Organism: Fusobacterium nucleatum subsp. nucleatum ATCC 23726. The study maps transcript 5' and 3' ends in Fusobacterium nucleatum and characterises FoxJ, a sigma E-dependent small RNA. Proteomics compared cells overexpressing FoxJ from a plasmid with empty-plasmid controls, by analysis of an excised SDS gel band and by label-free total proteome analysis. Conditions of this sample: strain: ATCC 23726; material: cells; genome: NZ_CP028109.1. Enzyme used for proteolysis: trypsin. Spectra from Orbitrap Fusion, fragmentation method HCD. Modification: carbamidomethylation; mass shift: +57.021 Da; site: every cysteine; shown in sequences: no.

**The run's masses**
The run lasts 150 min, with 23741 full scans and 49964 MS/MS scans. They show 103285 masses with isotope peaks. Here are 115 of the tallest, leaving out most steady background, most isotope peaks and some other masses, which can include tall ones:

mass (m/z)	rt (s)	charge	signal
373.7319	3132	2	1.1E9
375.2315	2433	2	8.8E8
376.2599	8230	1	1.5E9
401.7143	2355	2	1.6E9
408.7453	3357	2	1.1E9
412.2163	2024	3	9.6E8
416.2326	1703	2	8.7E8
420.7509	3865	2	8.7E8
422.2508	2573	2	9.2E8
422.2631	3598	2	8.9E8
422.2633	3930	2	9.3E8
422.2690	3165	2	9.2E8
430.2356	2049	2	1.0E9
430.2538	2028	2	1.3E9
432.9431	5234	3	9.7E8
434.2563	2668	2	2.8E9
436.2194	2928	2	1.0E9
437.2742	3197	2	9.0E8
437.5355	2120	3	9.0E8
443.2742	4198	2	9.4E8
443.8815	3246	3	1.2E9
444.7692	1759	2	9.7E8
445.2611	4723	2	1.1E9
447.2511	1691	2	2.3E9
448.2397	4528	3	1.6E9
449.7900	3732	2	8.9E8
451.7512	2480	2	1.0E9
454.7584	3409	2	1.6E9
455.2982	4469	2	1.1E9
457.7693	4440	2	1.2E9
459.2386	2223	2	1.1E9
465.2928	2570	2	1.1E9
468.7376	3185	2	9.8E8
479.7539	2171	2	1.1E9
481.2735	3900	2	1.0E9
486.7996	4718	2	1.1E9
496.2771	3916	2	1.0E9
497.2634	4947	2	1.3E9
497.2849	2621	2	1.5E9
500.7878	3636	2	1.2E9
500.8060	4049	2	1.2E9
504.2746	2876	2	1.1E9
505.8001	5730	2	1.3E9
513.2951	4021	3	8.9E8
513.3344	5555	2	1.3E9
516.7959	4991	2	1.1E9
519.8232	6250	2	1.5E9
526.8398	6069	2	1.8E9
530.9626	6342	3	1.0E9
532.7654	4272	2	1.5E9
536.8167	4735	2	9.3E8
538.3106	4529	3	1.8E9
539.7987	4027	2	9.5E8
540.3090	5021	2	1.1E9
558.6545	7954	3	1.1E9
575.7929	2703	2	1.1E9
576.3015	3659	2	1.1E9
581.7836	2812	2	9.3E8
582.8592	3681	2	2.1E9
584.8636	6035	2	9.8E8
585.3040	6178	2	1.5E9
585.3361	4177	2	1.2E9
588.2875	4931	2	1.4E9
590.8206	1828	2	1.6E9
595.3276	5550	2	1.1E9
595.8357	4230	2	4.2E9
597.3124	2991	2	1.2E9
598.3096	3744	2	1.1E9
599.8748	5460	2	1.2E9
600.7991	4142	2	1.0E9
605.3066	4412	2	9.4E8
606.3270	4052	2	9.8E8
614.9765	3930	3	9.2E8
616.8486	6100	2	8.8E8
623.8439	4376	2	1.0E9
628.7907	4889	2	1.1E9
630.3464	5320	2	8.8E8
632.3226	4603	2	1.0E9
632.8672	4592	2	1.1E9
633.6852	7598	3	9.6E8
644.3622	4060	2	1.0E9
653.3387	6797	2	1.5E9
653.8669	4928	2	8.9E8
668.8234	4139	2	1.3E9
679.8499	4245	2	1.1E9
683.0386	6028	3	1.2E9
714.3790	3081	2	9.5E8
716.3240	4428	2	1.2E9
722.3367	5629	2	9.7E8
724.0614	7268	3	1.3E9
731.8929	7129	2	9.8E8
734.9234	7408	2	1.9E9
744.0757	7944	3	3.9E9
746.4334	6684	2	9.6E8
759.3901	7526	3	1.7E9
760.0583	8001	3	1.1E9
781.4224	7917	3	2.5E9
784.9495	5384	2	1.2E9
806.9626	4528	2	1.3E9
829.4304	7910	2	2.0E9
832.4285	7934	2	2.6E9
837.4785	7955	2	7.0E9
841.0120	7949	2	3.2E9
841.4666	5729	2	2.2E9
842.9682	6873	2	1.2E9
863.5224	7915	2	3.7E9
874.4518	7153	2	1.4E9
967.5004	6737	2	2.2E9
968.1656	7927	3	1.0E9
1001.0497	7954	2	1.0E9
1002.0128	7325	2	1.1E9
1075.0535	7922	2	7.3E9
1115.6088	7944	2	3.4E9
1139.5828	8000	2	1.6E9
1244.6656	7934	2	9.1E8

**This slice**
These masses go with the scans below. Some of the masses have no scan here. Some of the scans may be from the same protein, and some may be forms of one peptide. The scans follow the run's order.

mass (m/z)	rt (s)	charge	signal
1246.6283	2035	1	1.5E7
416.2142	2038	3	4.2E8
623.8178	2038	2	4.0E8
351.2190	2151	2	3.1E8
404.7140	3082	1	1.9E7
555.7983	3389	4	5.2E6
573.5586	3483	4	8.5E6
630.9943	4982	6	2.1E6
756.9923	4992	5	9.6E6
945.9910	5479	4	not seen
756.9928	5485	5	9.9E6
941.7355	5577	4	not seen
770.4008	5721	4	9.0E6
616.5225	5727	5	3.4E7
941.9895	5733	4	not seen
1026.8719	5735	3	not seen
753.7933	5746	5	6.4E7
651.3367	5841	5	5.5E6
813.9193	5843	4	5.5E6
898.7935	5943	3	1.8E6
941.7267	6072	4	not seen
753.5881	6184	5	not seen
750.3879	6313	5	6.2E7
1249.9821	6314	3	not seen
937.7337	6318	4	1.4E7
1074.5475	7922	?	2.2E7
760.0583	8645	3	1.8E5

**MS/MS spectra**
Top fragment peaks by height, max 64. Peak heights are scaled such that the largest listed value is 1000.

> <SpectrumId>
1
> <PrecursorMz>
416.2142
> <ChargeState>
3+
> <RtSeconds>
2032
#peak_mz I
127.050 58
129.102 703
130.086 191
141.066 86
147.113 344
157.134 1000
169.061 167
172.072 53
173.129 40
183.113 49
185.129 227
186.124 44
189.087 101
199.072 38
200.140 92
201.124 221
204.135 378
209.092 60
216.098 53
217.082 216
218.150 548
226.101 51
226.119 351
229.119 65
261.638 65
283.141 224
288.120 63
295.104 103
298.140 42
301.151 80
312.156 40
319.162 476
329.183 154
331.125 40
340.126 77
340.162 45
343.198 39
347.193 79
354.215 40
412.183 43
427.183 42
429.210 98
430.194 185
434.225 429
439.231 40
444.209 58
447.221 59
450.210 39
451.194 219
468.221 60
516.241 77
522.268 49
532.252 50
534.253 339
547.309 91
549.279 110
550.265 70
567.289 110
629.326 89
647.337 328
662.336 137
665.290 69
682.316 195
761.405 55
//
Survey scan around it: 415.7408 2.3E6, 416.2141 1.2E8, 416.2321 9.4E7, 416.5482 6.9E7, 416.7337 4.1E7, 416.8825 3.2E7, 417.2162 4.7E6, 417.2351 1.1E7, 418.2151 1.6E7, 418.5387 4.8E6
Peak assignments: y(1) 147.113, y(2) 218.150, y(3) 347.193, y(4) 434.225, y(5) 547.309, y(6) 662.336, y(7) 761.405, y(1)-18 129.102, y(1)-17 130.086, y(2)-18 200.140, y(2)-17 201.124, y(3)-18 329.183, y(10)-17^2 522.268, b(2)-18 169.061, b(4)-18 340.126, b(5)-18 468.221, b(6)-18 567.289, b(7)-18 682.316, a(3) 216.098, int. SEA 288.120, int. KVD 343.198
Top hit: EGGNKVDISEAK - 99%
From: Electron transfer flavoprotein FAD-binding domain protein (etfA, D5RDU7)

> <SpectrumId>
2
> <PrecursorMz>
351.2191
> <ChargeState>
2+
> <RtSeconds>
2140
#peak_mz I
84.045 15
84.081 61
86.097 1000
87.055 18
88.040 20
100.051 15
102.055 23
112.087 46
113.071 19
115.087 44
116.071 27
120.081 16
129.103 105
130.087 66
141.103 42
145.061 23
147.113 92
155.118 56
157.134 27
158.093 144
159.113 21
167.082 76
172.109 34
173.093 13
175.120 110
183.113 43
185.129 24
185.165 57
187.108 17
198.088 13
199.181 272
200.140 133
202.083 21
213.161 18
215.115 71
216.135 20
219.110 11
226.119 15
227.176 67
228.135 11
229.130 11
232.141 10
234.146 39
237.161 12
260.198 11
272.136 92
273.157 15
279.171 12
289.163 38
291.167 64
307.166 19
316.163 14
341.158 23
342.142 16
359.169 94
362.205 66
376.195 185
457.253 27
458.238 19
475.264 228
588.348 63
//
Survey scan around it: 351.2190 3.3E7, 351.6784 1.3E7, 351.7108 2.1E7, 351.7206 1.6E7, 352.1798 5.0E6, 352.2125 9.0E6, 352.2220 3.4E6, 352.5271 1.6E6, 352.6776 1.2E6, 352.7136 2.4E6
Peak assignments: y(1) 175.120, y(2) 232.141, y(3) 289.163, y(4) 376.195, y(5) 475.264, y(6) 588.348, b(2) 227.176, y(1)-17 158.093, y(2)-17 215.115, y(3)-17 272.136, y(4)-17 359.169, y(5)-18 457.253, y(5)-17 458.238, y(5)-18^2 229.130, a(2) 199.181, int. SG 145.061, int. VS-28 159.113, int. LV-28 185.165, int. VS 187.108, int. SGG 202.083, int. LV 213.161, imm. L/I 86.097, imm. R-17 112.087
Top hit: ILVSGGR - 99%
From: Electron transfer flavoprotein FAD-binding domain protein (etfA, D5RDU7)

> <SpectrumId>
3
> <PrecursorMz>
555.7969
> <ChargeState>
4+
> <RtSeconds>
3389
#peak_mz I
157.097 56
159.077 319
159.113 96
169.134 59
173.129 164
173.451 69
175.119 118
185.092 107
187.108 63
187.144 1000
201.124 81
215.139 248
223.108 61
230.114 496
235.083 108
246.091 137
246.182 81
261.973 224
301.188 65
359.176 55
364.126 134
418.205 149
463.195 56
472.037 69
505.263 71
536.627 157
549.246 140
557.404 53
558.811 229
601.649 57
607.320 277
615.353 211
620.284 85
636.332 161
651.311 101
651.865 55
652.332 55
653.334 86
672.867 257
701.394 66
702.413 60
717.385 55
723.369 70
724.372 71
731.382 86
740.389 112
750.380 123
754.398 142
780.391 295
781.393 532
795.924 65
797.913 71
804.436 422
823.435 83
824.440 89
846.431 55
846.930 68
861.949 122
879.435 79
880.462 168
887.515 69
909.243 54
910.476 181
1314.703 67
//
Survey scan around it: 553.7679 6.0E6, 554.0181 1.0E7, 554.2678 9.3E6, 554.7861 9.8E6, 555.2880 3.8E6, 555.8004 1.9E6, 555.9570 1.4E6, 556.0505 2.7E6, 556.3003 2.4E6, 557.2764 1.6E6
Peak assignments: y(8) 887.515, y(12) 1314.703, y(14)^2 804.436, y(14)^3 536.627, y(15)^2 861.949, y(16)^2 910.476, y(16)^3 607.320, y(17)^3 636.332, b(2) 215.139, b(7) 750.380, y(14)-17^2 795.924, a(2) 187.144
Top hit: TIVSPDHRPQMATVRPGVMK - 90%
From: Electron transfer flavoprotein FAD-binding domain protein (etfA, D5RDU7)

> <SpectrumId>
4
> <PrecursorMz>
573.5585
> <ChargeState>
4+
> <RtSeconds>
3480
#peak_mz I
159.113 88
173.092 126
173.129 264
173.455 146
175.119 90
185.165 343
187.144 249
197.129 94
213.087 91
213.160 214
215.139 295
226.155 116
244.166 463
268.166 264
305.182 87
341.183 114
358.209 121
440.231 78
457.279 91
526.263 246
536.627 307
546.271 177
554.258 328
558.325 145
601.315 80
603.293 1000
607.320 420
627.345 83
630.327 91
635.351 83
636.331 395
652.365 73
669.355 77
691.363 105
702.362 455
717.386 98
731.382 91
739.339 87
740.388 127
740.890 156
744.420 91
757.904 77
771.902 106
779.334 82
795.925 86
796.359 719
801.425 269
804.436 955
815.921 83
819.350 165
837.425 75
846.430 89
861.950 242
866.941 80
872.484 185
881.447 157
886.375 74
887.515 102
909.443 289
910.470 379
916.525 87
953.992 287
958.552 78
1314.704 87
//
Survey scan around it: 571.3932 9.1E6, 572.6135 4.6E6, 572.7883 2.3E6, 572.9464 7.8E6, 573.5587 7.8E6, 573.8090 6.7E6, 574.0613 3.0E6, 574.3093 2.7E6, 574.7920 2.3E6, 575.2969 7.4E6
Compared with scan 3, the neutral mass is about 71.05 Da heavier. Recurring here: scan 3's y(8), y(12), y(14)^2, y(14)^3, y(15)^2, y(16)^2, y(16)^3 and y(17)^3.
Peak assignments: y(8) 887.515, y(9) 958.552, y(12) 1314.704, y(14)^2 804.436, y(14)^3 536.627, y(15)^2 861.950, y(16)^2 910.470, y(16)^3 607.320, y(17)^2 953.992, y(17)^3 636.331, y(18)^3 669.355, b(2) 173.092, y(14)-17^2 795.925, b(3)-18 268.166
Top hit: ATIVSPDHRPQMATVRPGVMK - 90%
From: Electron transfer flavoprotein FAD-binding domain protein (etfA, D5RDU7)

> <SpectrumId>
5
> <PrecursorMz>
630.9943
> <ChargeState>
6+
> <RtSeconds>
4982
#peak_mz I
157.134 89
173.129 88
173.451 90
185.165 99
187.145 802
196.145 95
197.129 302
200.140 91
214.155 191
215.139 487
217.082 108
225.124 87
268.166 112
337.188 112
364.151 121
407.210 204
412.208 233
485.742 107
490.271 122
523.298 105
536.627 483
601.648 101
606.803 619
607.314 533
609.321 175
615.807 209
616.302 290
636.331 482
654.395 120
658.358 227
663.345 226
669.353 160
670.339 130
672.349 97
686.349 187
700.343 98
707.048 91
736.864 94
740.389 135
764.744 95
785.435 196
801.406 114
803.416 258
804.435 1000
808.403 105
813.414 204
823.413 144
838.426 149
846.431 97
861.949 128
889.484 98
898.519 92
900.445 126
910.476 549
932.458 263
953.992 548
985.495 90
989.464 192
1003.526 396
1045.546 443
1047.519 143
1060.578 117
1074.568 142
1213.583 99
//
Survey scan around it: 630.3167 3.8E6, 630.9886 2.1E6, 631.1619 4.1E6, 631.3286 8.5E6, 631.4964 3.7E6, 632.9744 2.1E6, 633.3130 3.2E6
Against scan 4, this peptide measures about 1489.72 Da heavier. Recurring here: scan 4's y(14)^2, y(14)^3, y(15)^2, y(16)^2, y(16)^3, y(17)^2, y(17)^3 and y(18)^3.
Peak assignments: y(14)^2 804.435, y(14)^3 536.627, y(15)^2 861.949, y(16)^2 910.476, y(16)^3 607.314, y(17)^2 953.992, y(17)^3 636.331, y(18)^2 1003.526, y(18)^3 669.353, y(19)^3 707.048, y(22)^3 813.414, b(12)^2 615.807, b(13)^2 672.349, b(2)-17 225.124, b(6)-17 670.339, b(8)-17 838.426, b(9)-17 985.495, b(12)-17 1213.583, b(12)-18^2 606.803, b(13)-18^2 663.345, b(14)-18^2 736.864, a(2) 214.155, int. TI-28 187.145, int. TI-18 197.129, int. TI 215.139
Top hit: QLGMTRPAFGGNLM[+15.9949]ATIVSPDHRPQMATVRPGVMK - 90%
From: Electron transfer flavoprotein FAD-binding domain protein (etfA, D5RDU7)
Likely interfering peptide: RPMIGMHFFNPAPVM[+15.9949]K, 3+, precursor 630.32. Ions: y(4) 490.271, y(6) 658.358, b(6) 686.349, b(7) 823.413

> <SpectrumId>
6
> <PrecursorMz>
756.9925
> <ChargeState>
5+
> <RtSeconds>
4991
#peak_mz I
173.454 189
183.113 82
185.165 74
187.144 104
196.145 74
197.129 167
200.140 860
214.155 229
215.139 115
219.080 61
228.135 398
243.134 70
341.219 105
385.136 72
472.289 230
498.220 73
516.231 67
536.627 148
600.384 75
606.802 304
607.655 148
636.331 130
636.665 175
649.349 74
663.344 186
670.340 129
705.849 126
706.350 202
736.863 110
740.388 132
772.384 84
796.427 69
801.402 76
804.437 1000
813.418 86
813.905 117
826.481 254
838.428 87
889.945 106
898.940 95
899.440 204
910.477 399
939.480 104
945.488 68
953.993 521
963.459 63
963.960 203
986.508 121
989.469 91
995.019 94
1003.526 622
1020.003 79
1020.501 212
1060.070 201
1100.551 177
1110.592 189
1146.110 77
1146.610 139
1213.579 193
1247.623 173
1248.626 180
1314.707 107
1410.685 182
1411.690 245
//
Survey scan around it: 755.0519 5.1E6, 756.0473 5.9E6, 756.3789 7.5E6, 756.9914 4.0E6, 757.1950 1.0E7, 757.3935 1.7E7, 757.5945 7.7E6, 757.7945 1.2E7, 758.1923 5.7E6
The same neutral mass as scan 5, in a different charge state and at about the same time. Shared peaks include that scan's y(14)^2, y(14)^3, y(16)^2, y(17)^2, y(17)^3, y(18)^2 and y(22)^3.
Peak assignments: y(12) 1314.707, y(14)^2 804.437, y(14)^3 536.627, y(16)^2 910.477, y(17)^2 953.993, y(17)^3 636.331, y(18)^2 1003.526, y(19)^2 1060.070, y(20)^2 1110.592, y(21)^2 1146.110, y(22)^3 813.418, y(12)-17^2 649.349, y(17)-17^2 945.488, y(18)-17^2 995.019, b(6)-17 670.340, b(8)-17 838.428, b(12)-17 1213.579, b(12)-18^2 606.802, b(13)-18^2 663.344, b(14)-18^2 736.863, b(15)-18^2 772.384, a(2) 214.155, int. TI-28 187.144, int. TI-18 197.129, int. TI 215.139, int. M[+15.9949]A 219.080, y(17)^3 iso1 636.665, y(21)^2 iso1 1146.610
Top hit: QLGMTRPAFGGNLM[+15.9949]ATIVSPDHRPQMATVRPGVMK - 90%
From: Electron transfer flavoprotein FAD-binding domain protein (etfA, D5RDU7)
Likely interfering peptide: NIIEGDTIYFNCPEKPVTR, 3+, precursor 756.04. Ions: b(2) 228.135, b(3) 341.219, y(4) 472.289, y(5) 600.384, y(7) 826.481, y(8) 986.508, y(9) 1100.551, y(10) 1247.623, y(11) 1410.685

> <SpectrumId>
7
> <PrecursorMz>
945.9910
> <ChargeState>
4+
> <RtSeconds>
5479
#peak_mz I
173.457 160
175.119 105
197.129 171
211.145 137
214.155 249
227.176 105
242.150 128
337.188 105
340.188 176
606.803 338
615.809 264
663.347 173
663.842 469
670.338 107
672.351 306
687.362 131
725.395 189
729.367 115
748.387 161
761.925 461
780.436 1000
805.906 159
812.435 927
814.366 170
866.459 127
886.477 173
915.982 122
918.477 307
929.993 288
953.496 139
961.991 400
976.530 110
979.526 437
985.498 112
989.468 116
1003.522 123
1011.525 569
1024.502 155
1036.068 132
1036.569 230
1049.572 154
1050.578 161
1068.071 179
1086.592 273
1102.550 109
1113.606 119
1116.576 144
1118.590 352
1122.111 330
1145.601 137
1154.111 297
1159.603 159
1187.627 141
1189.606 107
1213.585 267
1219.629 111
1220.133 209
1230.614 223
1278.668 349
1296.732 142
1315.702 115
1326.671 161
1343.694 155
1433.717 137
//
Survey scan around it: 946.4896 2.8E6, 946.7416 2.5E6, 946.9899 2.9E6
Peak assignments: y(14)^2 812.435, y(16)^2 918.477, y(17)^2 961.991, y(18)^2 1011.525, y(19)^2 1068.071, y(20)^2 1118.590, y(21)^2 1154.111, y(22)^2 1219.629, b(2) 242.150, b(6) 687.362, b(11) 1116.576, b(12) 1230.614, b(12)^2 615.809, b(13) 1343.694, b(13)^2 672.351, b(18)^2 929.993, y(8)-17 886.477, y(14)-64^2 780.436, y(18)-64^2 979.526, y(19)-64^2 1036.068, y(20)-64^2 1086.592, y(21)-64^2 1122.111, y(21)-17^2 1145.601, y(22)-64^2 1187.627, b(6)-17 670.338, b(9)-17 985.498, b(12)-17 1213.585, b(12)-18^2 606.803, b(13)-17 1326.671, b(13)-18^2 663.347, b(13)-17^2 663.842, a(2) 214.155, a(13) 1315.702, y(19)-64^2 iso1 1036.569, y(22)^2 iso1 1220.133
Top hit: QLGMTRPAFGGNLMATIVSPDHRPQMATVRPGVM[+15.9949]K - 65% or QLGMTRPAFGGNLMATIVSPDHRPQM[+15.9949]ATVRPGVMK - 25%
From: Electron transfer flavoprotein FAD-binding domain protein (etfA, D5RDU7)

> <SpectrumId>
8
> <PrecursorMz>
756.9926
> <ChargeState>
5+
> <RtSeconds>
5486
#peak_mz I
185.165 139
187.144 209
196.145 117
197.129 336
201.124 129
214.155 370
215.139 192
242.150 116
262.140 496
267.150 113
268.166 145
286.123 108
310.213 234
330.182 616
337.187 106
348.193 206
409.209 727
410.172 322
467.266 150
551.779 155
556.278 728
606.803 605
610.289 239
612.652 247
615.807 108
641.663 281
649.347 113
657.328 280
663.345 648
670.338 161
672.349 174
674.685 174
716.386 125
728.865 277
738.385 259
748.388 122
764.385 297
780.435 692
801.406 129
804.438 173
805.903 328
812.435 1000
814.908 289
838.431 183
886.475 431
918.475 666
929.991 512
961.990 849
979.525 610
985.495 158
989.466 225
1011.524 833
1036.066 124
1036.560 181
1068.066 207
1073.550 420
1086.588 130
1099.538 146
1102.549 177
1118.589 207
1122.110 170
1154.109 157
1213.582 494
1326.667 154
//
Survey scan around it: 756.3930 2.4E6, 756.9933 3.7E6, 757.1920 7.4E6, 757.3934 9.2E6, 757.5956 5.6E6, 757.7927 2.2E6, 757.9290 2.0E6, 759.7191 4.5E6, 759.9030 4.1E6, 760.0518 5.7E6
Peak assignments: y(14)^2 812.435, y(16)^2 918.475, y(16)^3 612.652, y(17)^2 961.990, y(17)^3 641.663, y(18)^2 1011.524, y(18)^3 674.685, y(19)^2 1068.066, y(20)^2 1118.589, y(21)^2 1154.109, b(2) 242.150, b(12)^2 615.807, b(13)^2 672.349, b(18)^2 929.991, y(8)-17 886.475, y(14)-64^2 780.435, y(18)-64^2 979.525, y(19)-64^2 1036.066, y(20)-64^2 1086.588, y(21)-64^2 1122.110, b(6)-17 670.338, b(8)-17 838.431, b(9)-17 985.495, b(11)-17 1099.538, b(12)-17 1213.582, b(12)-18^2 606.803, b(13)-17 1326.667, b(13)-18^2 663.345, b(14)-18^2 728.865, b(15)-18^2 764.385, b(16)-18^2 814.908, a(2) 214.155, int. TI-28 187.144, int. TI-18 197.129, int. TV 201.124, int. TI 215.139, y(19)-64^2 iso1 1036.560
Top hit: QLGMTRPAFGGNLMATIVSPDHRPQMATVRPGVM[+15.9949]K - 50% or QLGMTRPAFGGNLMATIVSPDHRPQM[+15.9949]ATVRPGVMK - 40%
From: Electron transfer flavoprotein FAD-binding domain protein (etfA, D5RDU7)

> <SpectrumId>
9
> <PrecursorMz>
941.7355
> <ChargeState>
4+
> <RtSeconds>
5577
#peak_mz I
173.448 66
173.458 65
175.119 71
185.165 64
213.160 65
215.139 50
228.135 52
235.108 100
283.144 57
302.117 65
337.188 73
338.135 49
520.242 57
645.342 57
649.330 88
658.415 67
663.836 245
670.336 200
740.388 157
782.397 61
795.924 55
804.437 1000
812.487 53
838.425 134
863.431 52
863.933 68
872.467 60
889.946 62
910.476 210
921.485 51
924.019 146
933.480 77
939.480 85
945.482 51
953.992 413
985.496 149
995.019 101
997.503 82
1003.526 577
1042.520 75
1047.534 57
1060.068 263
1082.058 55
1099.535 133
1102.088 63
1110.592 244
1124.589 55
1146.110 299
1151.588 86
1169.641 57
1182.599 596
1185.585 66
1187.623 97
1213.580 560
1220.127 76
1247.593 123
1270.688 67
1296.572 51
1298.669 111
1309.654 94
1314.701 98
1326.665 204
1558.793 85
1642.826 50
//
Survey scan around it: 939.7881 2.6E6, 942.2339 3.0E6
Compared with scan 5, the neutral mass is about 17.01 Da lighter. Recurring here: that scan's y(14)^2, y(16)^2, y(17)^2 and y(18)^2. Moved by the same mass, divided by the ion's charge: scan 5's b(13)^2 to 663.836.
Peak assignments: y(12) 1314.701, y(14)^2 804.437, y(16)^2 910.476, y(17)^2 953.992, y(18)^2 1003.526, y(19)^2 1060.068, y(20)^2 1110.592, y(21)^2 1146.110, b(6) 670.336, b(8) 838.425, b(9) 985.496, b(10) 1042.520, b(11) 1099.535, b(12) 1213.580, b(13) 1326.665, b(13)^2 663.836, y(14)-17^2 795.924, y(17)-17^2 945.482, y(18)-17^2 995.019, y(20)-17^2 1102.088, a(12) 1185.585, a(13) 1298.669, int. IV-28 185.165, int. IV 213.160, int. TI 215.139, int. NL 228.135
Top hit: [-17.0265]-QLGMTRPAFGGNLM[+15.9949]ATIVSPDHRPQMATVRPGVMK - 90%
From: Electron transfer flavoprotein FAD-binding domain protein (etfA, D5RDU7)

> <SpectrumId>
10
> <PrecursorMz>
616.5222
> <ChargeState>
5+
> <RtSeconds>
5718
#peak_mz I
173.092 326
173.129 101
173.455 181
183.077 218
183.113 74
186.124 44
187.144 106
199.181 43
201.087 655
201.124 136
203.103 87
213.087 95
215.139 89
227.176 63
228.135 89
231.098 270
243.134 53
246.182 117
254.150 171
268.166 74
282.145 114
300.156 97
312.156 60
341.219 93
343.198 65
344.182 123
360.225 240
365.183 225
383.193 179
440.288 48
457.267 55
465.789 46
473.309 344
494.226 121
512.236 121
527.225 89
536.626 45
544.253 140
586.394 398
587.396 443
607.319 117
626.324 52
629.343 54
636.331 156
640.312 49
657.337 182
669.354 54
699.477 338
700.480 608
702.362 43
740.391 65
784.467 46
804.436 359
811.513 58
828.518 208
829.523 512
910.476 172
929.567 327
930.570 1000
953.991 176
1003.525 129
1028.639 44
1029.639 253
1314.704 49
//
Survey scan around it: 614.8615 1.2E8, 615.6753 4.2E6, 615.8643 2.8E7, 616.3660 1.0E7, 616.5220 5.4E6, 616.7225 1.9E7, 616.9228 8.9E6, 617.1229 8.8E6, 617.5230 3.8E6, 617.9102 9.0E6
Compared with scan 4, the neutral mass is about 787.37 Da heavier. Recurring here: scan 4's y(12), y(14)^2, y(14)^3, y(16)^2, y(16)^3, y(17)^2, y(17)^3 and y(18)^3.
Peak assignments: y(12) 1314.704, y(14)^2 804.436, y(14)^3 536.626, y(16)^2 910.476, y(16)^3 607.319, y(17)^2 953.991, y(17)^3 636.331, y(18)^2 1003.525, y(18)^3 669.354, b(6) 544.253, b(7) 657.337, b(6)-17 527.225, b(7)-17 640.312, a(7) 629.343
Top hit: PAFGGNLMATIVSPDHRPQMATVRPGVMK - 90%
From: Electron transfer flavoprotein FAD-binding domain protein (etfA, D5RDU7)

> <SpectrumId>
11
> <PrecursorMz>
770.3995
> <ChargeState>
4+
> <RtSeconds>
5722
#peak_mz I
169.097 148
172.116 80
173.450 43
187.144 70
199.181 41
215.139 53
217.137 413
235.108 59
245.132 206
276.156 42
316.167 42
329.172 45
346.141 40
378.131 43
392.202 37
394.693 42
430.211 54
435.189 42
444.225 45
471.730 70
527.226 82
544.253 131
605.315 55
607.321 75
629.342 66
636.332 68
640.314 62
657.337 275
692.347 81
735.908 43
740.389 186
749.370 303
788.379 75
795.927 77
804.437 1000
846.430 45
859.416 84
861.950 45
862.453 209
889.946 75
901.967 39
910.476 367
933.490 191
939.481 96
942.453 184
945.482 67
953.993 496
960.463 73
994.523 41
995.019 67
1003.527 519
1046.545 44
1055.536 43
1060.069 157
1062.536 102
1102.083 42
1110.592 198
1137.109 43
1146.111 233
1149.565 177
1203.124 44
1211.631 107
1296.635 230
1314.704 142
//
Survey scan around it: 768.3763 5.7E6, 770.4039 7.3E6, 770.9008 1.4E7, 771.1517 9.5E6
Same neutral mass as scan 10, at another charge and at about the same time. The peaks in common include scan 10's b(7), y(12), y(14)^2, y(16)^2, y(16)^3, y(17)^2, y(17)^3 and y(18)^2.
Peak assignments: y(12) 1314.704, y(13)^2 735.908, y(14)^2 804.437, y(15)^2 861.950, y(16)^2 910.476, y(16)^3 607.321, y(17)^2 953.993, y(17)^3 636.332, y(18)^2 1003.527, y(19)^2 1060.069, y(20)^2 1110.592, y(21)^2 1146.111, y(22)^2 1211.631, y(28)^3 994.523, b(2) 169.097, b(3) 316.167, b(5) 430.211, b(6) 544.253, b(7) 657.337, b(8) 788.379, b(9) 859.416, b(10) 960.463, y(14)-17^2 795.927, y(16)-17^2 901.967, y(17)-17^2 945.482, y(18)-17^2 995.019, y(20)-17^2 1102.083, y(21)-18^2 1137.109, y(22)-17^2 1203.124, b(6)-17 527.226, b(7)-17 640.314, b(10)-18 942.453, b(11)-18 1055.536, a(7) 629.342, int. TI-28 187.144, int. TI 215.139, int. LM-28 217.137, int. LM 245.132
Top hit: PAFGGNLMATIVSPDHRPQMATVRPGVMK - 99%
From: Electron transfer flavoprotein FAD-binding domain protein (etfA, D5RDU7)

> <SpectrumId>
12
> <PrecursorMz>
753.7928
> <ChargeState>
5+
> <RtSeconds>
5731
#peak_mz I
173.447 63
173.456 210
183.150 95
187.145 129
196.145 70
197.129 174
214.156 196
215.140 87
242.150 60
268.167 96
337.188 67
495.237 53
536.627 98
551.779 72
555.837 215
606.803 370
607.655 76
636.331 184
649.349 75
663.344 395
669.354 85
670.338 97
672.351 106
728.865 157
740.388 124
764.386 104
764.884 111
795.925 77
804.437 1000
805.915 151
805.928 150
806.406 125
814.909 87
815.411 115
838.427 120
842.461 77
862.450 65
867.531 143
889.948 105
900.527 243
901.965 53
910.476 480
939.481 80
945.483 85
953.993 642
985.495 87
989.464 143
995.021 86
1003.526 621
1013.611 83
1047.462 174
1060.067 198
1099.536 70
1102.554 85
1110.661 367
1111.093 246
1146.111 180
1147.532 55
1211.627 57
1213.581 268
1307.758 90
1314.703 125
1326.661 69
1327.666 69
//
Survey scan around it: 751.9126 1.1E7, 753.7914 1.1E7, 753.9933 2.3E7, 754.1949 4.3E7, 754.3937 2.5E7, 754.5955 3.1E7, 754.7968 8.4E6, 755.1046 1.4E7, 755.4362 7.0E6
Against scan 5, this peptide measures about 15.99 Da lighter. The peaks in common include scan 5's b(13)^2, y(14)^2, y(14)^3, y(16)^2, y(17)^2, y(17)^3, y(18)^2 and y(18)^3.
Peak assignments: y(12) 1314.703, y(14)^2 804.437, y(14)^3 536.627, y(16)^2 910.476, y(17)^2 953.993, y(17)^3 636.331, y(18)^2 1003.526, y(18)^3 669.354, y(19)^2 1060.067, y(21)^2 1146.111, y(22)^2 1211.627, b(2) 242.150, b(13)^2 672.351, y(12)-17^2 649.349, y(14)-17^2 795.925, y(16)-17^2 901.965, y(17)-17^2 945.483, y(18)-17^2 995.021, b(6)-17 670.338, b(8)-17 838.427, b(9)-17 985.495, b(11)-17 1099.536, b(12)-17 1213.581, b(12)-18^2 606.803, b(13)-17 1326.661, b(13)-18^2 663.344, b(14)-18^2 728.865, b(15)-18^2 764.386, b(16)-18^2 814.909, a(2) 214.156, int. TI-28 187.145, int. TI-18 197.129, int. TI 215.140, b(15)-18^2 iso1 764.884, b(16)-18^2 iso1 815.411, b(13)-17 iso1 1327.666
Top hit: QLGMTRPAFGGNLMATIVSPDHRPQMATVRPGVMK - 90%
From: Electron transfer flavoprotein FAD-binding domain protein (etfA, D5RDU7)

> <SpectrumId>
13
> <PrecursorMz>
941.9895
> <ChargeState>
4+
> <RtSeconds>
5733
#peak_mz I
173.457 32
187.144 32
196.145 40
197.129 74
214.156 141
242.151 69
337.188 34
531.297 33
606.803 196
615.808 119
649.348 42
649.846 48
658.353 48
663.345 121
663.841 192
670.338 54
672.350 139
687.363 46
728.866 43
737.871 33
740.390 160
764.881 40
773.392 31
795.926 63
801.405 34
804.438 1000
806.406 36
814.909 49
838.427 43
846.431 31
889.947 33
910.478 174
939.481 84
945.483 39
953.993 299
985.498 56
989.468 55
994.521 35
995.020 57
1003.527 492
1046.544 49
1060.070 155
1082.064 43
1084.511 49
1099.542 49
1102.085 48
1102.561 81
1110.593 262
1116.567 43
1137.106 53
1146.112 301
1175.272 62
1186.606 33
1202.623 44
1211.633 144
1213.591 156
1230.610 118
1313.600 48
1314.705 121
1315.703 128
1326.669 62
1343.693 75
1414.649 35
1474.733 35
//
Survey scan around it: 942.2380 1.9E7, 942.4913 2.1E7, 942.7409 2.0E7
The same neutral mass as scan 12, at another charge and at about the same time. The peaks in common include that scan's y(12), y(14)^2, y(16)^2, y(17)^2, y(18)^2, y(19)^2, y(21)^2 and y(22)^2.
Peak assignments: y(5) 531.297, y(12) 1314.705, y(14)^2 804.438, y(16)^2 910.478, y(17)^2 953.993, y(18)^2 1003.527, y(19)^2 1060.070, y(20)^2 1110.593, y(21)^2 1146.112, y(22)^2 1211.633, y(28)^3 994.521, y(33)^3 1175.272, b(2) 242.151, b(6) 687.363, b(11) 1116.567, b(12) 1230.610, b(12)^2 615.808, b(13) 1343.693, b(13)^2 672.350, b(14) 1474.733, b(14)^2 737.871, b(15)^2 773.392, y(12)-17^2 649.348, y(14)-17^2 795.926, y(17)-17^2 945.483, y(18)-17^2 995.020, y(20)-17^2 1102.085, y(21)-18^2 1137.106, y(22)-18^2 1202.623, b(6)-17 670.338, b(8)-17 838.427, b(9)-17 985.498, b(11)-17 1099.542, b(12)-17 1213.591, b(12)-18^2 606.803, b(13)-17 1326.669, b(13)-18^2 663.345, b(13)-17^2 663.841, b(14)-18^2 728.866, b(15)-17^2 764.881, b(16)-18^2 814.909, a(2) 214.156, a(13) 1315.703, y(12)-17^2 iso1 649.846
Top hit: QLGMTRPAFGGNLMATIVSPDHRPQMATVRPGVMK - 90%
From: Electron transfer flavoprotein FAD-binding domain protein (etfA, D5RDU7)

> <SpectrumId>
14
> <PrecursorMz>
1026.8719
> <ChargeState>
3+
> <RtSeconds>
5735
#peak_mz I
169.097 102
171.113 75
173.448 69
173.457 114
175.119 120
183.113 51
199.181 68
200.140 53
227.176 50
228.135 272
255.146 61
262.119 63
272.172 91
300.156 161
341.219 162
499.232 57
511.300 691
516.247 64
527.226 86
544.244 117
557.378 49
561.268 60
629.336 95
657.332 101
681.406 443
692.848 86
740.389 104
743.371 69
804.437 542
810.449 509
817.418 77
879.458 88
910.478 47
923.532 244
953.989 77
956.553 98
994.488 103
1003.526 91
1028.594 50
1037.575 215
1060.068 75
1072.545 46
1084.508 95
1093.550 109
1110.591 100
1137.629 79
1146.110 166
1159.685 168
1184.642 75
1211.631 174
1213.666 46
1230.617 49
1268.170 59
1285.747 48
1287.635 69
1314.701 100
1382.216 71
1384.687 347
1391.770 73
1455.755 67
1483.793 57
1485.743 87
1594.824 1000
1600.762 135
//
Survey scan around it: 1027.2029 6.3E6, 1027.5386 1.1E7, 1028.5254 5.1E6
Same neutral mass as scan 10, in a different charge state and at about the same time. Shared peaks include that scan's b(7), y(12), y(14)^2, y(16)^2, y(17)^2 and y(18)^2.
Peak assignments: y(12) 1314.701, y(14)^2 804.437, y(16)^2 910.478, y(17)^2 953.989, y(18)^2 1003.526, y(19)^2 1060.068, y(20)^2 1110.591, y(21)^2 1146.110, y(22)^2 1211.631, y(23)^2 1268.170, y(26)^2 1382.216, y(27)^2 1455.755, b(2) 169.097, b(7) 657.332, b(6)-17 527.226, int. FGG 262.119
Top hit: PAFGGNLMATIVSPDHRPQMATVRPGVMK - 90%
From: Electron transfer flavoprotein FAD-binding domain protein (etfA, D5RDU7)

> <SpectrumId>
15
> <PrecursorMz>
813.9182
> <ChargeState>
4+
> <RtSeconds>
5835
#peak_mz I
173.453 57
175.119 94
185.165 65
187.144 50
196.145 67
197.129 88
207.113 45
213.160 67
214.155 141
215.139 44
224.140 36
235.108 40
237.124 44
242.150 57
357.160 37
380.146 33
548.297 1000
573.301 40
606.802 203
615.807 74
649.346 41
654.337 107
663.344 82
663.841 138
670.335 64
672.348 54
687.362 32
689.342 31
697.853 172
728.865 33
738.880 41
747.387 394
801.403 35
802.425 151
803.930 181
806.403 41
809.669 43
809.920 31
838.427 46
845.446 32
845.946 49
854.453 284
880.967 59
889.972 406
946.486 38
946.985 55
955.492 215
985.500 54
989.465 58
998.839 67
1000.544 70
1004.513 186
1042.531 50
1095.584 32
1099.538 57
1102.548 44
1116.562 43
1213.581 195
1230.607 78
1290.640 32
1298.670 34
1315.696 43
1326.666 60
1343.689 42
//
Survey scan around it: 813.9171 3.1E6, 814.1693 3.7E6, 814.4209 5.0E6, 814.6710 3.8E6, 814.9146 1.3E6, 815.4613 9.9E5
Compared with scan 12, this peptide measures about 512.28 Da lighter. Recurring here: that scan's b(2) and b(13)^2. Shifted by that mass, divided by the ion's charge: that scan's y(12) to 802.425 (y(7) here), y(14)^2 to 548.297 (y(9)^2 here), y(16)^2 to 654.337 (y(11)^2 here), y(17)^2 to 697.853 (y(12)^2 here), y(18)^2 to 747.387 (y(13)^2 here).
Peak assignments: y(1) 175.119, y(7) 802.425, y(9) 1095.584, y(9)^2 548.297, y(11)^2 654.337, y(12)^2 697.853, y(13)^2 747.387, y(14)^2 803.930, y(15)^2 854.453, y(16)^2 889.972, y(17)^2 955.492, y(27)^3 985.500, y(28)^3 1004.513, b(2) 242.150, b(6) 687.362, b(11) 1116.562, b(12) 1230.607, b(12)^2 615.807, b(13) 1343.689, b(13)^2 672.348, y(11)-17 1290.640, y(12)-17^2 689.342, y(13)-17^2 738.880, y(15)-18^2 845.446, y(15)-17^2 845.946, y(16)-18^2 880.967, y(17)-18^2 946.486, y(17)-17^2 946.985, b(2)-18 224.140, b(6)-17 670.335, b(8)-17 838.427, b(11)-17 1099.538, b(12)-17 1213.581, b(12)-18^2 606.802, b(13)-17 1326.666, b(13)-18^2 663.344, b(13)-17^2 663.841, b(14)-18^2 728.865, a(2) 214.155, a(13) 1315.696, parent-17^4 809.669, int. IV-28 185.165, int. TI-28 187.144, int. TI-18 197.129, int. IV 213.160, int. TI 215.139, int. PQM 357.160, parent-17^4 iso1 809.920
Top hit: QLGMTRPAFGGNLMATIVSPDHRPQMATVR - 99%
From: Electron transfer flavoprotein FAD-binding domain protein (etfA, D5RDU7)

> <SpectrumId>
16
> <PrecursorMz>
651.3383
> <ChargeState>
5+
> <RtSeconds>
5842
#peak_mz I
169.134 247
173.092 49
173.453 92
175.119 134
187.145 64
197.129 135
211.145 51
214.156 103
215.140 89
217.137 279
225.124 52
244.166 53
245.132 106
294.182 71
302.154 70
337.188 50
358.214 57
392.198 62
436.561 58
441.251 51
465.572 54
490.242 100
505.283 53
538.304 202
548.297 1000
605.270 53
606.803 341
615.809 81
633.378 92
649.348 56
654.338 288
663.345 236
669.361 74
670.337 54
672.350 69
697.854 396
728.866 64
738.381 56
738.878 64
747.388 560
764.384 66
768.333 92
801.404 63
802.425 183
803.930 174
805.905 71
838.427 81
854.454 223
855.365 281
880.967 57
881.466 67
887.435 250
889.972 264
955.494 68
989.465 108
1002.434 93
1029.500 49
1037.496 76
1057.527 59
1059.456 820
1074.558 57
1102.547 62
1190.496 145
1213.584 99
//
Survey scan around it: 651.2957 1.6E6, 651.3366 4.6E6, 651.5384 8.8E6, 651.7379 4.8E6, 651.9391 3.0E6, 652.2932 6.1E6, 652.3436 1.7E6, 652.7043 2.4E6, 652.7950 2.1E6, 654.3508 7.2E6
The same neutral mass as scan 15, at another charge and at about the same time. The peaks in common include scan 15's y(9)^2, y(11)^2, y(12)^2, y(13)^2, y(14)^2, y(15)^2, y(16)^2 and y(17)^2.
Peak assignments: y(1) 175.119, y(7) 802.425, y(9)^2 548.297, y(11)^2 654.338, y(11)^3 436.561, y(12)^2 697.854, y(12)^3 465.572, y(13)^2 747.388, y(14)^2 803.930, y(15)^2 854.454, y(16)^2 889.972, y(17)^2 955.494, b(12)^2 615.809, b(13)^2 672.350, y(3)-17 358.214, y(13)-18^2 738.381, y(13)-17^2 738.878, y(16)-18^2 880.967, y(16)-17^2 881.466, b(2)-17 225.124, b(6)-17 670.337, b(8)-17 838.427, b(12)-17 1213.584, b(12)-18^2 606.803, b(13)-18^2 663.345, b(14)-18^2 728.866, b(15)-18^2 764.384, a(2) 214.156, int. AT 173.092, int. TI-28 187.145, int. TI-18 197.129, int. TI 215.140, int. LM-28 217.137, int. LM 245.132, int. LGM 302.154
Top hit: QLGMTRPAFGGNLMATIVSPDHRPQMATVR - 90%
From: Electron transfer flavoprotein FAD-binding domain protein (etfA, D5RDU7)

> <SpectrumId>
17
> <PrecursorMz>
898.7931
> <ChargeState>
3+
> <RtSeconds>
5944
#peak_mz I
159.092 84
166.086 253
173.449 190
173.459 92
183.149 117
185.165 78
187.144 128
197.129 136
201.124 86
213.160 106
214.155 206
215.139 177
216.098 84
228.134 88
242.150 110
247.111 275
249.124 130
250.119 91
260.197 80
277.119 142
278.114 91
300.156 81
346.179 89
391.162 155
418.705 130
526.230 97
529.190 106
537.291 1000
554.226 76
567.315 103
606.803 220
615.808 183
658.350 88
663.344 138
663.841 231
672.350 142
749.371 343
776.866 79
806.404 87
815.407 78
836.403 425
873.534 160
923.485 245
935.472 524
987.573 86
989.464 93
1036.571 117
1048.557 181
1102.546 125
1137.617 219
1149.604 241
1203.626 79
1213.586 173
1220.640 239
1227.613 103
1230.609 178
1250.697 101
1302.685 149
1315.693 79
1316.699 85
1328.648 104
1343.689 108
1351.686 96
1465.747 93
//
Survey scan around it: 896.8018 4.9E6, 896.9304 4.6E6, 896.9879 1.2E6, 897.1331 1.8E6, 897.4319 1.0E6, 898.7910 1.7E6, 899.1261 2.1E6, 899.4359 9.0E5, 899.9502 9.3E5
Relative to scan 15, the neutral mass is about 558.29 Da lighter. The peaks in common include that scan's b(2), b(12), b(12)^2, b(13) and b(13)^2. Moved by the same mass, divided by the ion's charge: that scan's y(9) to 537.291 (y(4) here), y(12)^2 to 418.705 (y(7)^2 here).
Peak assignments: y(4) 537.291, y(6) 749.371, y(7) 836.403, y(7)^2 418.705, y(8) 935.472, y(9) 1048.557, y(10) 1149.604, y(11) 1220.640, y(12) 1351.686, b(2) 242.150, b(12) 1230.609, b(12)^2 615.808, b(13) 1343.689, b(13)^2 672.350, y(11)-17 1203.626, b(12)-17 1213.586, b(12)-18^2 606.803, b(13)-18^2 663.344, b(13)-17^2 663.841, b(16)-17^2 815.407, a(2) 214.155, a(13) 1315.693, int. IV-28 185.165, int. TI-28 187.144, int. TI-18 197.129, int. IV 213.160, int. TI 215.139, int. NL 228.134, a(13) iso1 1316.699
Top hit: QLGMTRPAFGGNLMATIVSPDHRPQ - 90%
From: Electron transfer flavoprotein FAD-binding domain protein (etfA, D5RDU7)

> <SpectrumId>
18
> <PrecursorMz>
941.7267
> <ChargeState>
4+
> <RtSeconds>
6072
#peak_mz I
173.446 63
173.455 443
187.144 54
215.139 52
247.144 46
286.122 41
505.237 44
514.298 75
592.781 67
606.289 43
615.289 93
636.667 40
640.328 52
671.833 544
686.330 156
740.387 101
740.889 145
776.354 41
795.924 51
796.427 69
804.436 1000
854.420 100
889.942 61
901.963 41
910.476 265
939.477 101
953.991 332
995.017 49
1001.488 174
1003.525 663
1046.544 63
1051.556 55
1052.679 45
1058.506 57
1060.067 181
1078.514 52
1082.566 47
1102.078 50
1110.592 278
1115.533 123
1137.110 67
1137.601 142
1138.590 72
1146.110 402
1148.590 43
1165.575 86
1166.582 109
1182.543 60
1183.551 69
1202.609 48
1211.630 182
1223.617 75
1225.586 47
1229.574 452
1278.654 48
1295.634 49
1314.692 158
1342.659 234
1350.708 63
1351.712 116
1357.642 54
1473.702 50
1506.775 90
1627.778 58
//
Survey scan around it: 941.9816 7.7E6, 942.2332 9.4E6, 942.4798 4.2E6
The same precursor as scan 9, but 8 min later. A modification may sit on another residue here, which would move the fragments between the two sites. The peaks in common include scan 9's y(12), y(14)^2, y(16)^2, y(17)^2, y(18)^2, y(19)^2, y(20)^2 and y(21)^2.
Peak assignments: y(12) 1314.692, y(14)^2 804.436, y(16)^2 910.476, y(17)^2 953.991, y(18)^2 1003.525, y(19)^2 1060.067, y(20)^2 1110.592, y(21)^2 1146.110, y(22)^2 1211.630, b(6) 686.330, b(8) 854.420, b(9) 1001.488, b(10) 1058.506, b(11) 1115.533, b(12) 1229.574, b(12)^2 615.289, b(13) 1342.659, b(13)^2 671.833, b(14) 1473.702, y(14)-17^2 795.924, y(16)-17^2 901.963, y(18)-17^2 995.017, y(19)-17^2 1051.556, y(20)-17^2 1102.078, y(21)-18^2 1137.110, y(21)-17^2 1137.601, b(12)-64 1165.575, b(12)-18^2 606.289, b(13)-64 1278.654, b(16)-18 1627.778, int. TI-28 187.144, int. TI 215.139, y(14)-17^2 iso1 796.427, b(12)-64 iso1 1166.582
Top hit: [-17.0265]-QLGM[+15.9949]TRPAFGGNLMATIVSPDHRPQMATVRPGVMK - 90%
From: Electron transfer flavoprotein FAD-binding domain protein (etfA, D5RDU7)

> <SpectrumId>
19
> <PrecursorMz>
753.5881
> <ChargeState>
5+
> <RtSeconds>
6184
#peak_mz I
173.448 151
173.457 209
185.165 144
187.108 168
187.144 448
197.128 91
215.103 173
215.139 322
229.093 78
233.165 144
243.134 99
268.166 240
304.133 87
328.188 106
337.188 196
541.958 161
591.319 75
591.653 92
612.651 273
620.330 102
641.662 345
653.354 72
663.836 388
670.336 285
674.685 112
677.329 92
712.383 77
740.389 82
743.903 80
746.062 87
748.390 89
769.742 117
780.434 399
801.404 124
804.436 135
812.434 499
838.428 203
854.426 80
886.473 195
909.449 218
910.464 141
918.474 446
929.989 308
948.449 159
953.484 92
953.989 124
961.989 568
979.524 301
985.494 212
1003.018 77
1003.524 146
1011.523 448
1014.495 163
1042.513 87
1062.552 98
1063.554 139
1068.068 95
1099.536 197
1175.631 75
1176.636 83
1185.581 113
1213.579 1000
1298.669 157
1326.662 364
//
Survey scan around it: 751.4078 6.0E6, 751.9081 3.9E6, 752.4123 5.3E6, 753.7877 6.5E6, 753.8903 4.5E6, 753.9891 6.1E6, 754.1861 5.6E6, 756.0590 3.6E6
The same neutral mass as scan 9, in a different charge state, but 10 min later. A modification may sit on another residue here, which would move the fragments between the two sites. Shared peaks include scan 9's b(6), b(8), b(9), b(10), b(11), b(12), b(13) and b(13)^2.
Peak assignments: y(13)^2 743.903, y(14)^2 812.434, y(14)^3 541.958, y(16)^2 918.474, y(16)^3 612.651, y(17)^2 961.989, y(17)^3 641.662, y(18)^2 1011.523, y(18)^3 674.685, y(19)^2 1068.068, y(19)^3 712.383, y(20)^3 746.062, y(21)^3 769.742, b(6) 670.336, b(8) 838.428, b(9) 985.494, b(10) 1042.513, b(11) 1099.536, b(12) 1213.579, b(13) 1326.662, b(13)^2 663.836, y(14)-64^2 780.434, y(16)-64^2 886.473, y(17)-64^2 929.989, y(17)-17^2 953.484, y(18)-64^2 979.524, y(18)-17^2 1003.018, a(2) 197.128, a(12) 1185.581, a(13) 1298.669, int. VS 187.108, int. TI-28 187.144, int. TI 215.139, int. GGN 229.093, int. MAT 304.133, y(17)-17^2 iso1 953.989, y(18)-17^2 iso1 1003.524
Top hit: [-17.0265]-QLGMTRPAFGGNLMATIVSPDHRPQMATVRPGVM[+15.9949]K - 60% or [-17.0265]-QLGMTRPAFGGNLMATIVSPDHRPQM[+15.9949]ATVRPGVMK - 30%
From: Electron transfer flavoprotein FAD-binding domain protein (etfA, D5RDU7)

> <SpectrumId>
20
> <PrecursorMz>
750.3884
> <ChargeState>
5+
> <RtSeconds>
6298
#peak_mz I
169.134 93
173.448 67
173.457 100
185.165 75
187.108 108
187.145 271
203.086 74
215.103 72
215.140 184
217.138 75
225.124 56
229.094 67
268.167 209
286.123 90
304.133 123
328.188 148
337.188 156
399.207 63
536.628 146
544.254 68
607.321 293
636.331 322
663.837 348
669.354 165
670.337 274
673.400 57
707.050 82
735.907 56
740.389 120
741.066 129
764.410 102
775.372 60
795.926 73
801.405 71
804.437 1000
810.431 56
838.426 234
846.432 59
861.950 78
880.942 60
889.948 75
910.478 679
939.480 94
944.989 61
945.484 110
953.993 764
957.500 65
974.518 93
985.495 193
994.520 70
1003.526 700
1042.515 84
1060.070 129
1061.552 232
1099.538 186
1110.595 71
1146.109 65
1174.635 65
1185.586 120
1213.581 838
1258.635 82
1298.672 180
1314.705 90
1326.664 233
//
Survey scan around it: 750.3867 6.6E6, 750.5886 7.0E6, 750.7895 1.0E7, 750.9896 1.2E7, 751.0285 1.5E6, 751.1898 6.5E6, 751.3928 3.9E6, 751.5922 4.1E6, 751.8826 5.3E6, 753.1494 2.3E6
Relative to scan 18, the neutral mass is about 15.97 Da lighter. Shared peaks include scan 18's y(12), y(14)^2, y(16)^2, y(17)^2, y(18)^2, y(19)^2, y(20)^2 and y(21)^2. Shifted by that mass: that scan's b(9) to 985.495, b(10) to 1042.515, b(11) to 1099.538, b(12) to 1213.581, b(13) to 1326.664.
Peak assignments: y(12) 1314.705, y(13)^2 735.907, y(14)^2 804.437, y(14)^3 536.628, y(15)^2 861.950, y(16)^2 910.478, y(16)^3 607.321, y(17)^2 953.993, y(17)^3 636.331, y(18)^2 1003.526, y(18)^3 669.354, y(19)^2 1060.070, y(19)^3 707.050, y(20)^2 1110.595, y(21)^2 1146.109, y(21)^3 764.410, y(28)^3 994.520, b(2) 225.124, b(6) 670.337, b(8) 838.426, b(9) 985.495, b(10) 1042.515, b(11) 1099.538, b(12) 1213.581, b(13) 1326.664, b(13)^2 663.837, y(14)-17^2 795.926, y(17)-18^2 944.989, y(17)-17^2 945.484, a(8) 810.431, a(9) 957.500, a(12) 1185.586, a(13) 1298.672, int. VS 187.108, int. TI-28 187.145, int. MA 203.086, int. TI 215.140, int. GGN 229.094, int. MAT-18 286.123, int. MAT 304.133, int. PAFGGN 544.254
Top hit: [-17.0265]-QLGMTRPAFGGNLMATIVSPDHRPQMATVRPGVMK - 99%
From: Electron transfer flavoprotein FAD-binding domain protein (etfA, D5RDU7)

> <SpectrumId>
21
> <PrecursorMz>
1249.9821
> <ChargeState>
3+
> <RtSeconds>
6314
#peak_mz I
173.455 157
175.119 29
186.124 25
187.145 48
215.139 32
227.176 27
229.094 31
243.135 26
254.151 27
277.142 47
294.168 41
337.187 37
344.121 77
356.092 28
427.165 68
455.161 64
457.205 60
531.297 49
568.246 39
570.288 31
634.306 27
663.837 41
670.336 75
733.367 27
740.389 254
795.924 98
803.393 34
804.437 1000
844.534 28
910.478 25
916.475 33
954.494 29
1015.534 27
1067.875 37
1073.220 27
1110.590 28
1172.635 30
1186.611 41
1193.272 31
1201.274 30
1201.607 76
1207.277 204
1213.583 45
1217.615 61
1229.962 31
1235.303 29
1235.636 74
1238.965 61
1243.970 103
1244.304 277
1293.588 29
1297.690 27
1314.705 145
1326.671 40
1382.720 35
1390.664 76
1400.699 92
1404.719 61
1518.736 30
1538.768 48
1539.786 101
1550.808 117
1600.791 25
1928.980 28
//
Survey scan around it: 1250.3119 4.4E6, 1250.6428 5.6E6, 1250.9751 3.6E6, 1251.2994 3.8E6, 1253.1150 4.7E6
The same neutral mass as scan 20, in a different charge state and at about the same time. Shared peaks include that scan's b(6), b(12), b(13), b(13)^2, y(12), y(14)^2, y(16)^2 and y(20)^2.
Peak assignments: y(5) 531.297, y(12) 1314.705, y(14)^2 804.437, y(16)^2 910.478, y(20)^2 1110.590, y(29)^2 1539.786, b(6) 670.336, b(12) 1213.583, b(13) 1326.671, b(13)^2 663.837, b(19) 1928.980, b(23)^2 1217.615, y(12)-17 1297.690, y(14)-17^2 795.924, b(30)-17^2 1600.791, a(3) 254.151, parent-18^3 1243.970, parent-17^3 1244.304, int. TI-28 187.145, int. TI 215.139, int. GGN 229.094, int. HR 294.168
Top hit: [-17.0265]-QLGMTRPAFGGNLMATIVSPDHRPQMATVRPGVMK - 60%
From: Electron transfer flavoprotein FAD-binding domain protein (etfA, D5RDU7), if the peptide is right

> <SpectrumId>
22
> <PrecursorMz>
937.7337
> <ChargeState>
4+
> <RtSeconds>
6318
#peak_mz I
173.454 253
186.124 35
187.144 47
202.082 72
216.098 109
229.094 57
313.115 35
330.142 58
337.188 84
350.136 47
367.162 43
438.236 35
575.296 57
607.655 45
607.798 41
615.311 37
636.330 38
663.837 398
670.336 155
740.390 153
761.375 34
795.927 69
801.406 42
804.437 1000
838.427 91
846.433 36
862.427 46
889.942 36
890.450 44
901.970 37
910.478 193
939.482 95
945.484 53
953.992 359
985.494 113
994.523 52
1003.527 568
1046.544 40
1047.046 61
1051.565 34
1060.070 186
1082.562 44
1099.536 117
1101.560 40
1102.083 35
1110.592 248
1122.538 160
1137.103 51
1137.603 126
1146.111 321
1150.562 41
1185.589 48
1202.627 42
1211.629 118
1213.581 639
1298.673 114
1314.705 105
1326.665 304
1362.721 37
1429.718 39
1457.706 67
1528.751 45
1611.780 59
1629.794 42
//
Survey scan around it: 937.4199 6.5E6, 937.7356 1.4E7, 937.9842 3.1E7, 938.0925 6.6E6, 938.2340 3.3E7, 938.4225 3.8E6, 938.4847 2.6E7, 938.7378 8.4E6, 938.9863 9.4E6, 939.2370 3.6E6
Same neutral mass as scan 20, at another charge and at about the same time. Shared peaks include that scan's y(16)^2, y(17)^2, y(17)^3, y(18)^2, y(19)^2, y(20)^2, y(21)^2 and y(28)^3.
Peak assignments: y(12) 1314.705, y(14)^2 804.437, y(16)^2 910.478, y(17)^2 953.992, y(17)^3 636.330, y(18)^2 1003.527, y(19)^2 1060.070, y(20)^2 1110.592, y(21)^2 1146.111, y(22)^2 1211.629, y(28)^3 994.523, b(6) 670.336, b(8) 838.427, b(9) 985.494, b(11) 1099.536, b(12) 1213.581, b(13) 1326.665, b(13)^2 663.837, b(14) 1457.706, b(15) 1528.751, b(16) 1629.794, y(14)-17^2 795.927, y(16)-17^2 901.970, y(17)-17^2 945.484, y(19)-17^2 1051.565, y(20)-17^2 1102.083, y(21)-18^2 1137.103, y(21)-17^2 1137.603, y(22)-18^2 1202.627, b(16)-18 1611.780, a(12) 1185.589, a(13) 1298.673, a(14) 1429.718, int. GGN 229.094
Top hit: [-17.0265]-QLGMTRPAFGGNLMATIVSPDHRPQMATVRPGVMK - 90%
From: Electron transfer flavoprotein FAD-binding domain protein (etfA, D5RDU7)

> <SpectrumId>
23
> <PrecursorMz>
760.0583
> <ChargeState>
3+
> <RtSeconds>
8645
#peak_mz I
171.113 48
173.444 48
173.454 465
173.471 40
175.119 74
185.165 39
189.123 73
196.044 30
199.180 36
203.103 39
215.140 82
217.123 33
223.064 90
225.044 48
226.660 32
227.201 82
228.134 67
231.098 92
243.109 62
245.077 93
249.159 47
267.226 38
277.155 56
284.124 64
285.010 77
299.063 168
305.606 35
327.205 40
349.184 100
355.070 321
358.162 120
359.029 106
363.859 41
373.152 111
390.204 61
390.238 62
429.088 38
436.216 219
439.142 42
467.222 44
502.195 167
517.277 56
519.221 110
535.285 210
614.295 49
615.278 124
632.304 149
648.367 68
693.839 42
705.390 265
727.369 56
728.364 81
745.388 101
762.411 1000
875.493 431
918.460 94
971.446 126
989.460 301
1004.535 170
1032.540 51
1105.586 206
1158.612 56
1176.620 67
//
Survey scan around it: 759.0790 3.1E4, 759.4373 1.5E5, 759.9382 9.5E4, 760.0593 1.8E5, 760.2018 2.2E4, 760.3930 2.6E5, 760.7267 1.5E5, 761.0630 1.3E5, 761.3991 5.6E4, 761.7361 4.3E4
Peak assignments: y(1) 175.119, y(3) 349.184, y(4) 436.216, y(5) 535.285, y(6) 648.367, y(7) 705.390, y(8) 762.411, y(9) 875.493, y(10) 1004.535, y(11) 1105.586, y(12) 1176.620, b(2) 243.109, b(4) 519.221, b(5) 632.304, b(6) 745.388, b(8) 989.460, y(5)-18 517.277, y(12)-18 1158.612, b(3)-17 373.152, b(4)-17 502.195, b(5)-18 614.295, b(5)-17 615.278, b(6)-17 728.364, b(8)-18 971.446, int. IG 171.113, int. TE-28 203.103, int. IGG 228.134, int. TE 231.098, int. ED 245.077, int. GGIV 327.205, int. LED 358.162, int. FEL 390.204
Top hit: QNFELLEDLATEIGGIVSSSR - 99%
From: Electron transfer flavoprotein FAD-binding domain protein (etfA, D5RDU7)

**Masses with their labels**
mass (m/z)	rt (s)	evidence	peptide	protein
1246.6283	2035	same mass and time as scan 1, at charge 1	EGGNKVDISEAK	etfA
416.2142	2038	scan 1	EGGNKVDISEAK	etfA
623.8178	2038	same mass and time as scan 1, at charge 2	EGGNKVDISEAK	etfA
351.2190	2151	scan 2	ILVSGGR	etfA
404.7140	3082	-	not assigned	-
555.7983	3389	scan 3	TIVSPDHRPQMATVRPGVMK	etfA
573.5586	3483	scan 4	ATIVSPDHRPQMATVRPGVMK	etfA
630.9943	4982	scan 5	QLGMTRPAFGGNLM[+15.9949]ATIVSPDHRPQMATVRPGVMK	etfA
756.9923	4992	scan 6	QLGMTRPAFGGNLM[+15.9949]ATIVSPDHRPQMATVRPGVMK	etfA
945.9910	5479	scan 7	QLGMTRPAFGGNLMATIVSPDHRPQMATVRPGVM[+15.9949]K (site uncertain)	etfA
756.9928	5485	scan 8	QLGMTRPAFGGNLMATIVSPDHRPQMATVRPGVM[+15.9949]K (site uncertain)	etfA
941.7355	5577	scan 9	[-17.0265]-QLGMTRPAFGGNLM[+15.9949]ATIVSPDHRPQMATVRPGVMK	etfA
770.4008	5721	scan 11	PAFGGNLMATIVSPDHRPQMATVRPGVMK	etfA
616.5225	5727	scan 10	PAFGGNLMATIVSPDHRPQMATVRPGVMK	etfA
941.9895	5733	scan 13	QLGMTRPAFGGNLMATIVSPDHRPQMATVRPGVMK	etfA
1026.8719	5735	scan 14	PAFGGNLMATIVSPDHRPQMATVRPGVMK	etfA
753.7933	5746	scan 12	QLGMTRPAFGGNLMATIVSPDHRPQMATVRPGVMK	etfA
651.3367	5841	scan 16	QLGMTRPAFGGNLMATIVSPDHRPQMATVR	etfA
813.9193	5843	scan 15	QLGMTRPAFGGNLMATIVSPDHRPQMATVR	etfA
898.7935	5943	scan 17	QLGMTRPAFGGNLMATIVSPDHRPQ	etfA
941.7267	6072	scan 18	[-17.0265]-QLGM[+15.9949]TRPAFGGNLMATIVSPDHRPQMATVRPGVMK	etfA
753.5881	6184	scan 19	[-17.0265]-QLGMTRPAFGGNLMATIVSPDHRPQMATVRPGVM[+15.9949]K (site uncertain)	etfA
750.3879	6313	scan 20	[-17.0265]-QLGMTRPAFGGNLMATIVSPDHRPQMATVRPGVMK	etfA
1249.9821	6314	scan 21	[-17.0265]-QLGMTRPAFGGNLMATIVSPDHRPQMATVRPGVMK (uncertain)	etfA, if the peptide is right
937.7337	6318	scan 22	[-17.0265]-QLGMTRPAFGGNLMATIVSPDHRPQMATVRPGVMK	etfA
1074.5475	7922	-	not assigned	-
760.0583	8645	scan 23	QNFELLEDLATEIGGIVSSSR	etfA

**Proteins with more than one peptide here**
- Scans 1, 2, 3, 4, 5, 6, 7, 8, 9, 10, 11, 12, 13, 14, 15, 16, 17, 18, 19, 20, 22 and 23: 9 peptides of Electron transfer flavoprotein FAD-binding domain protein (etfA, D5RDU7). These scans cover residues 191-225, 259-277 and 283-303 of its 391 residues. Scan 21 may belong here too.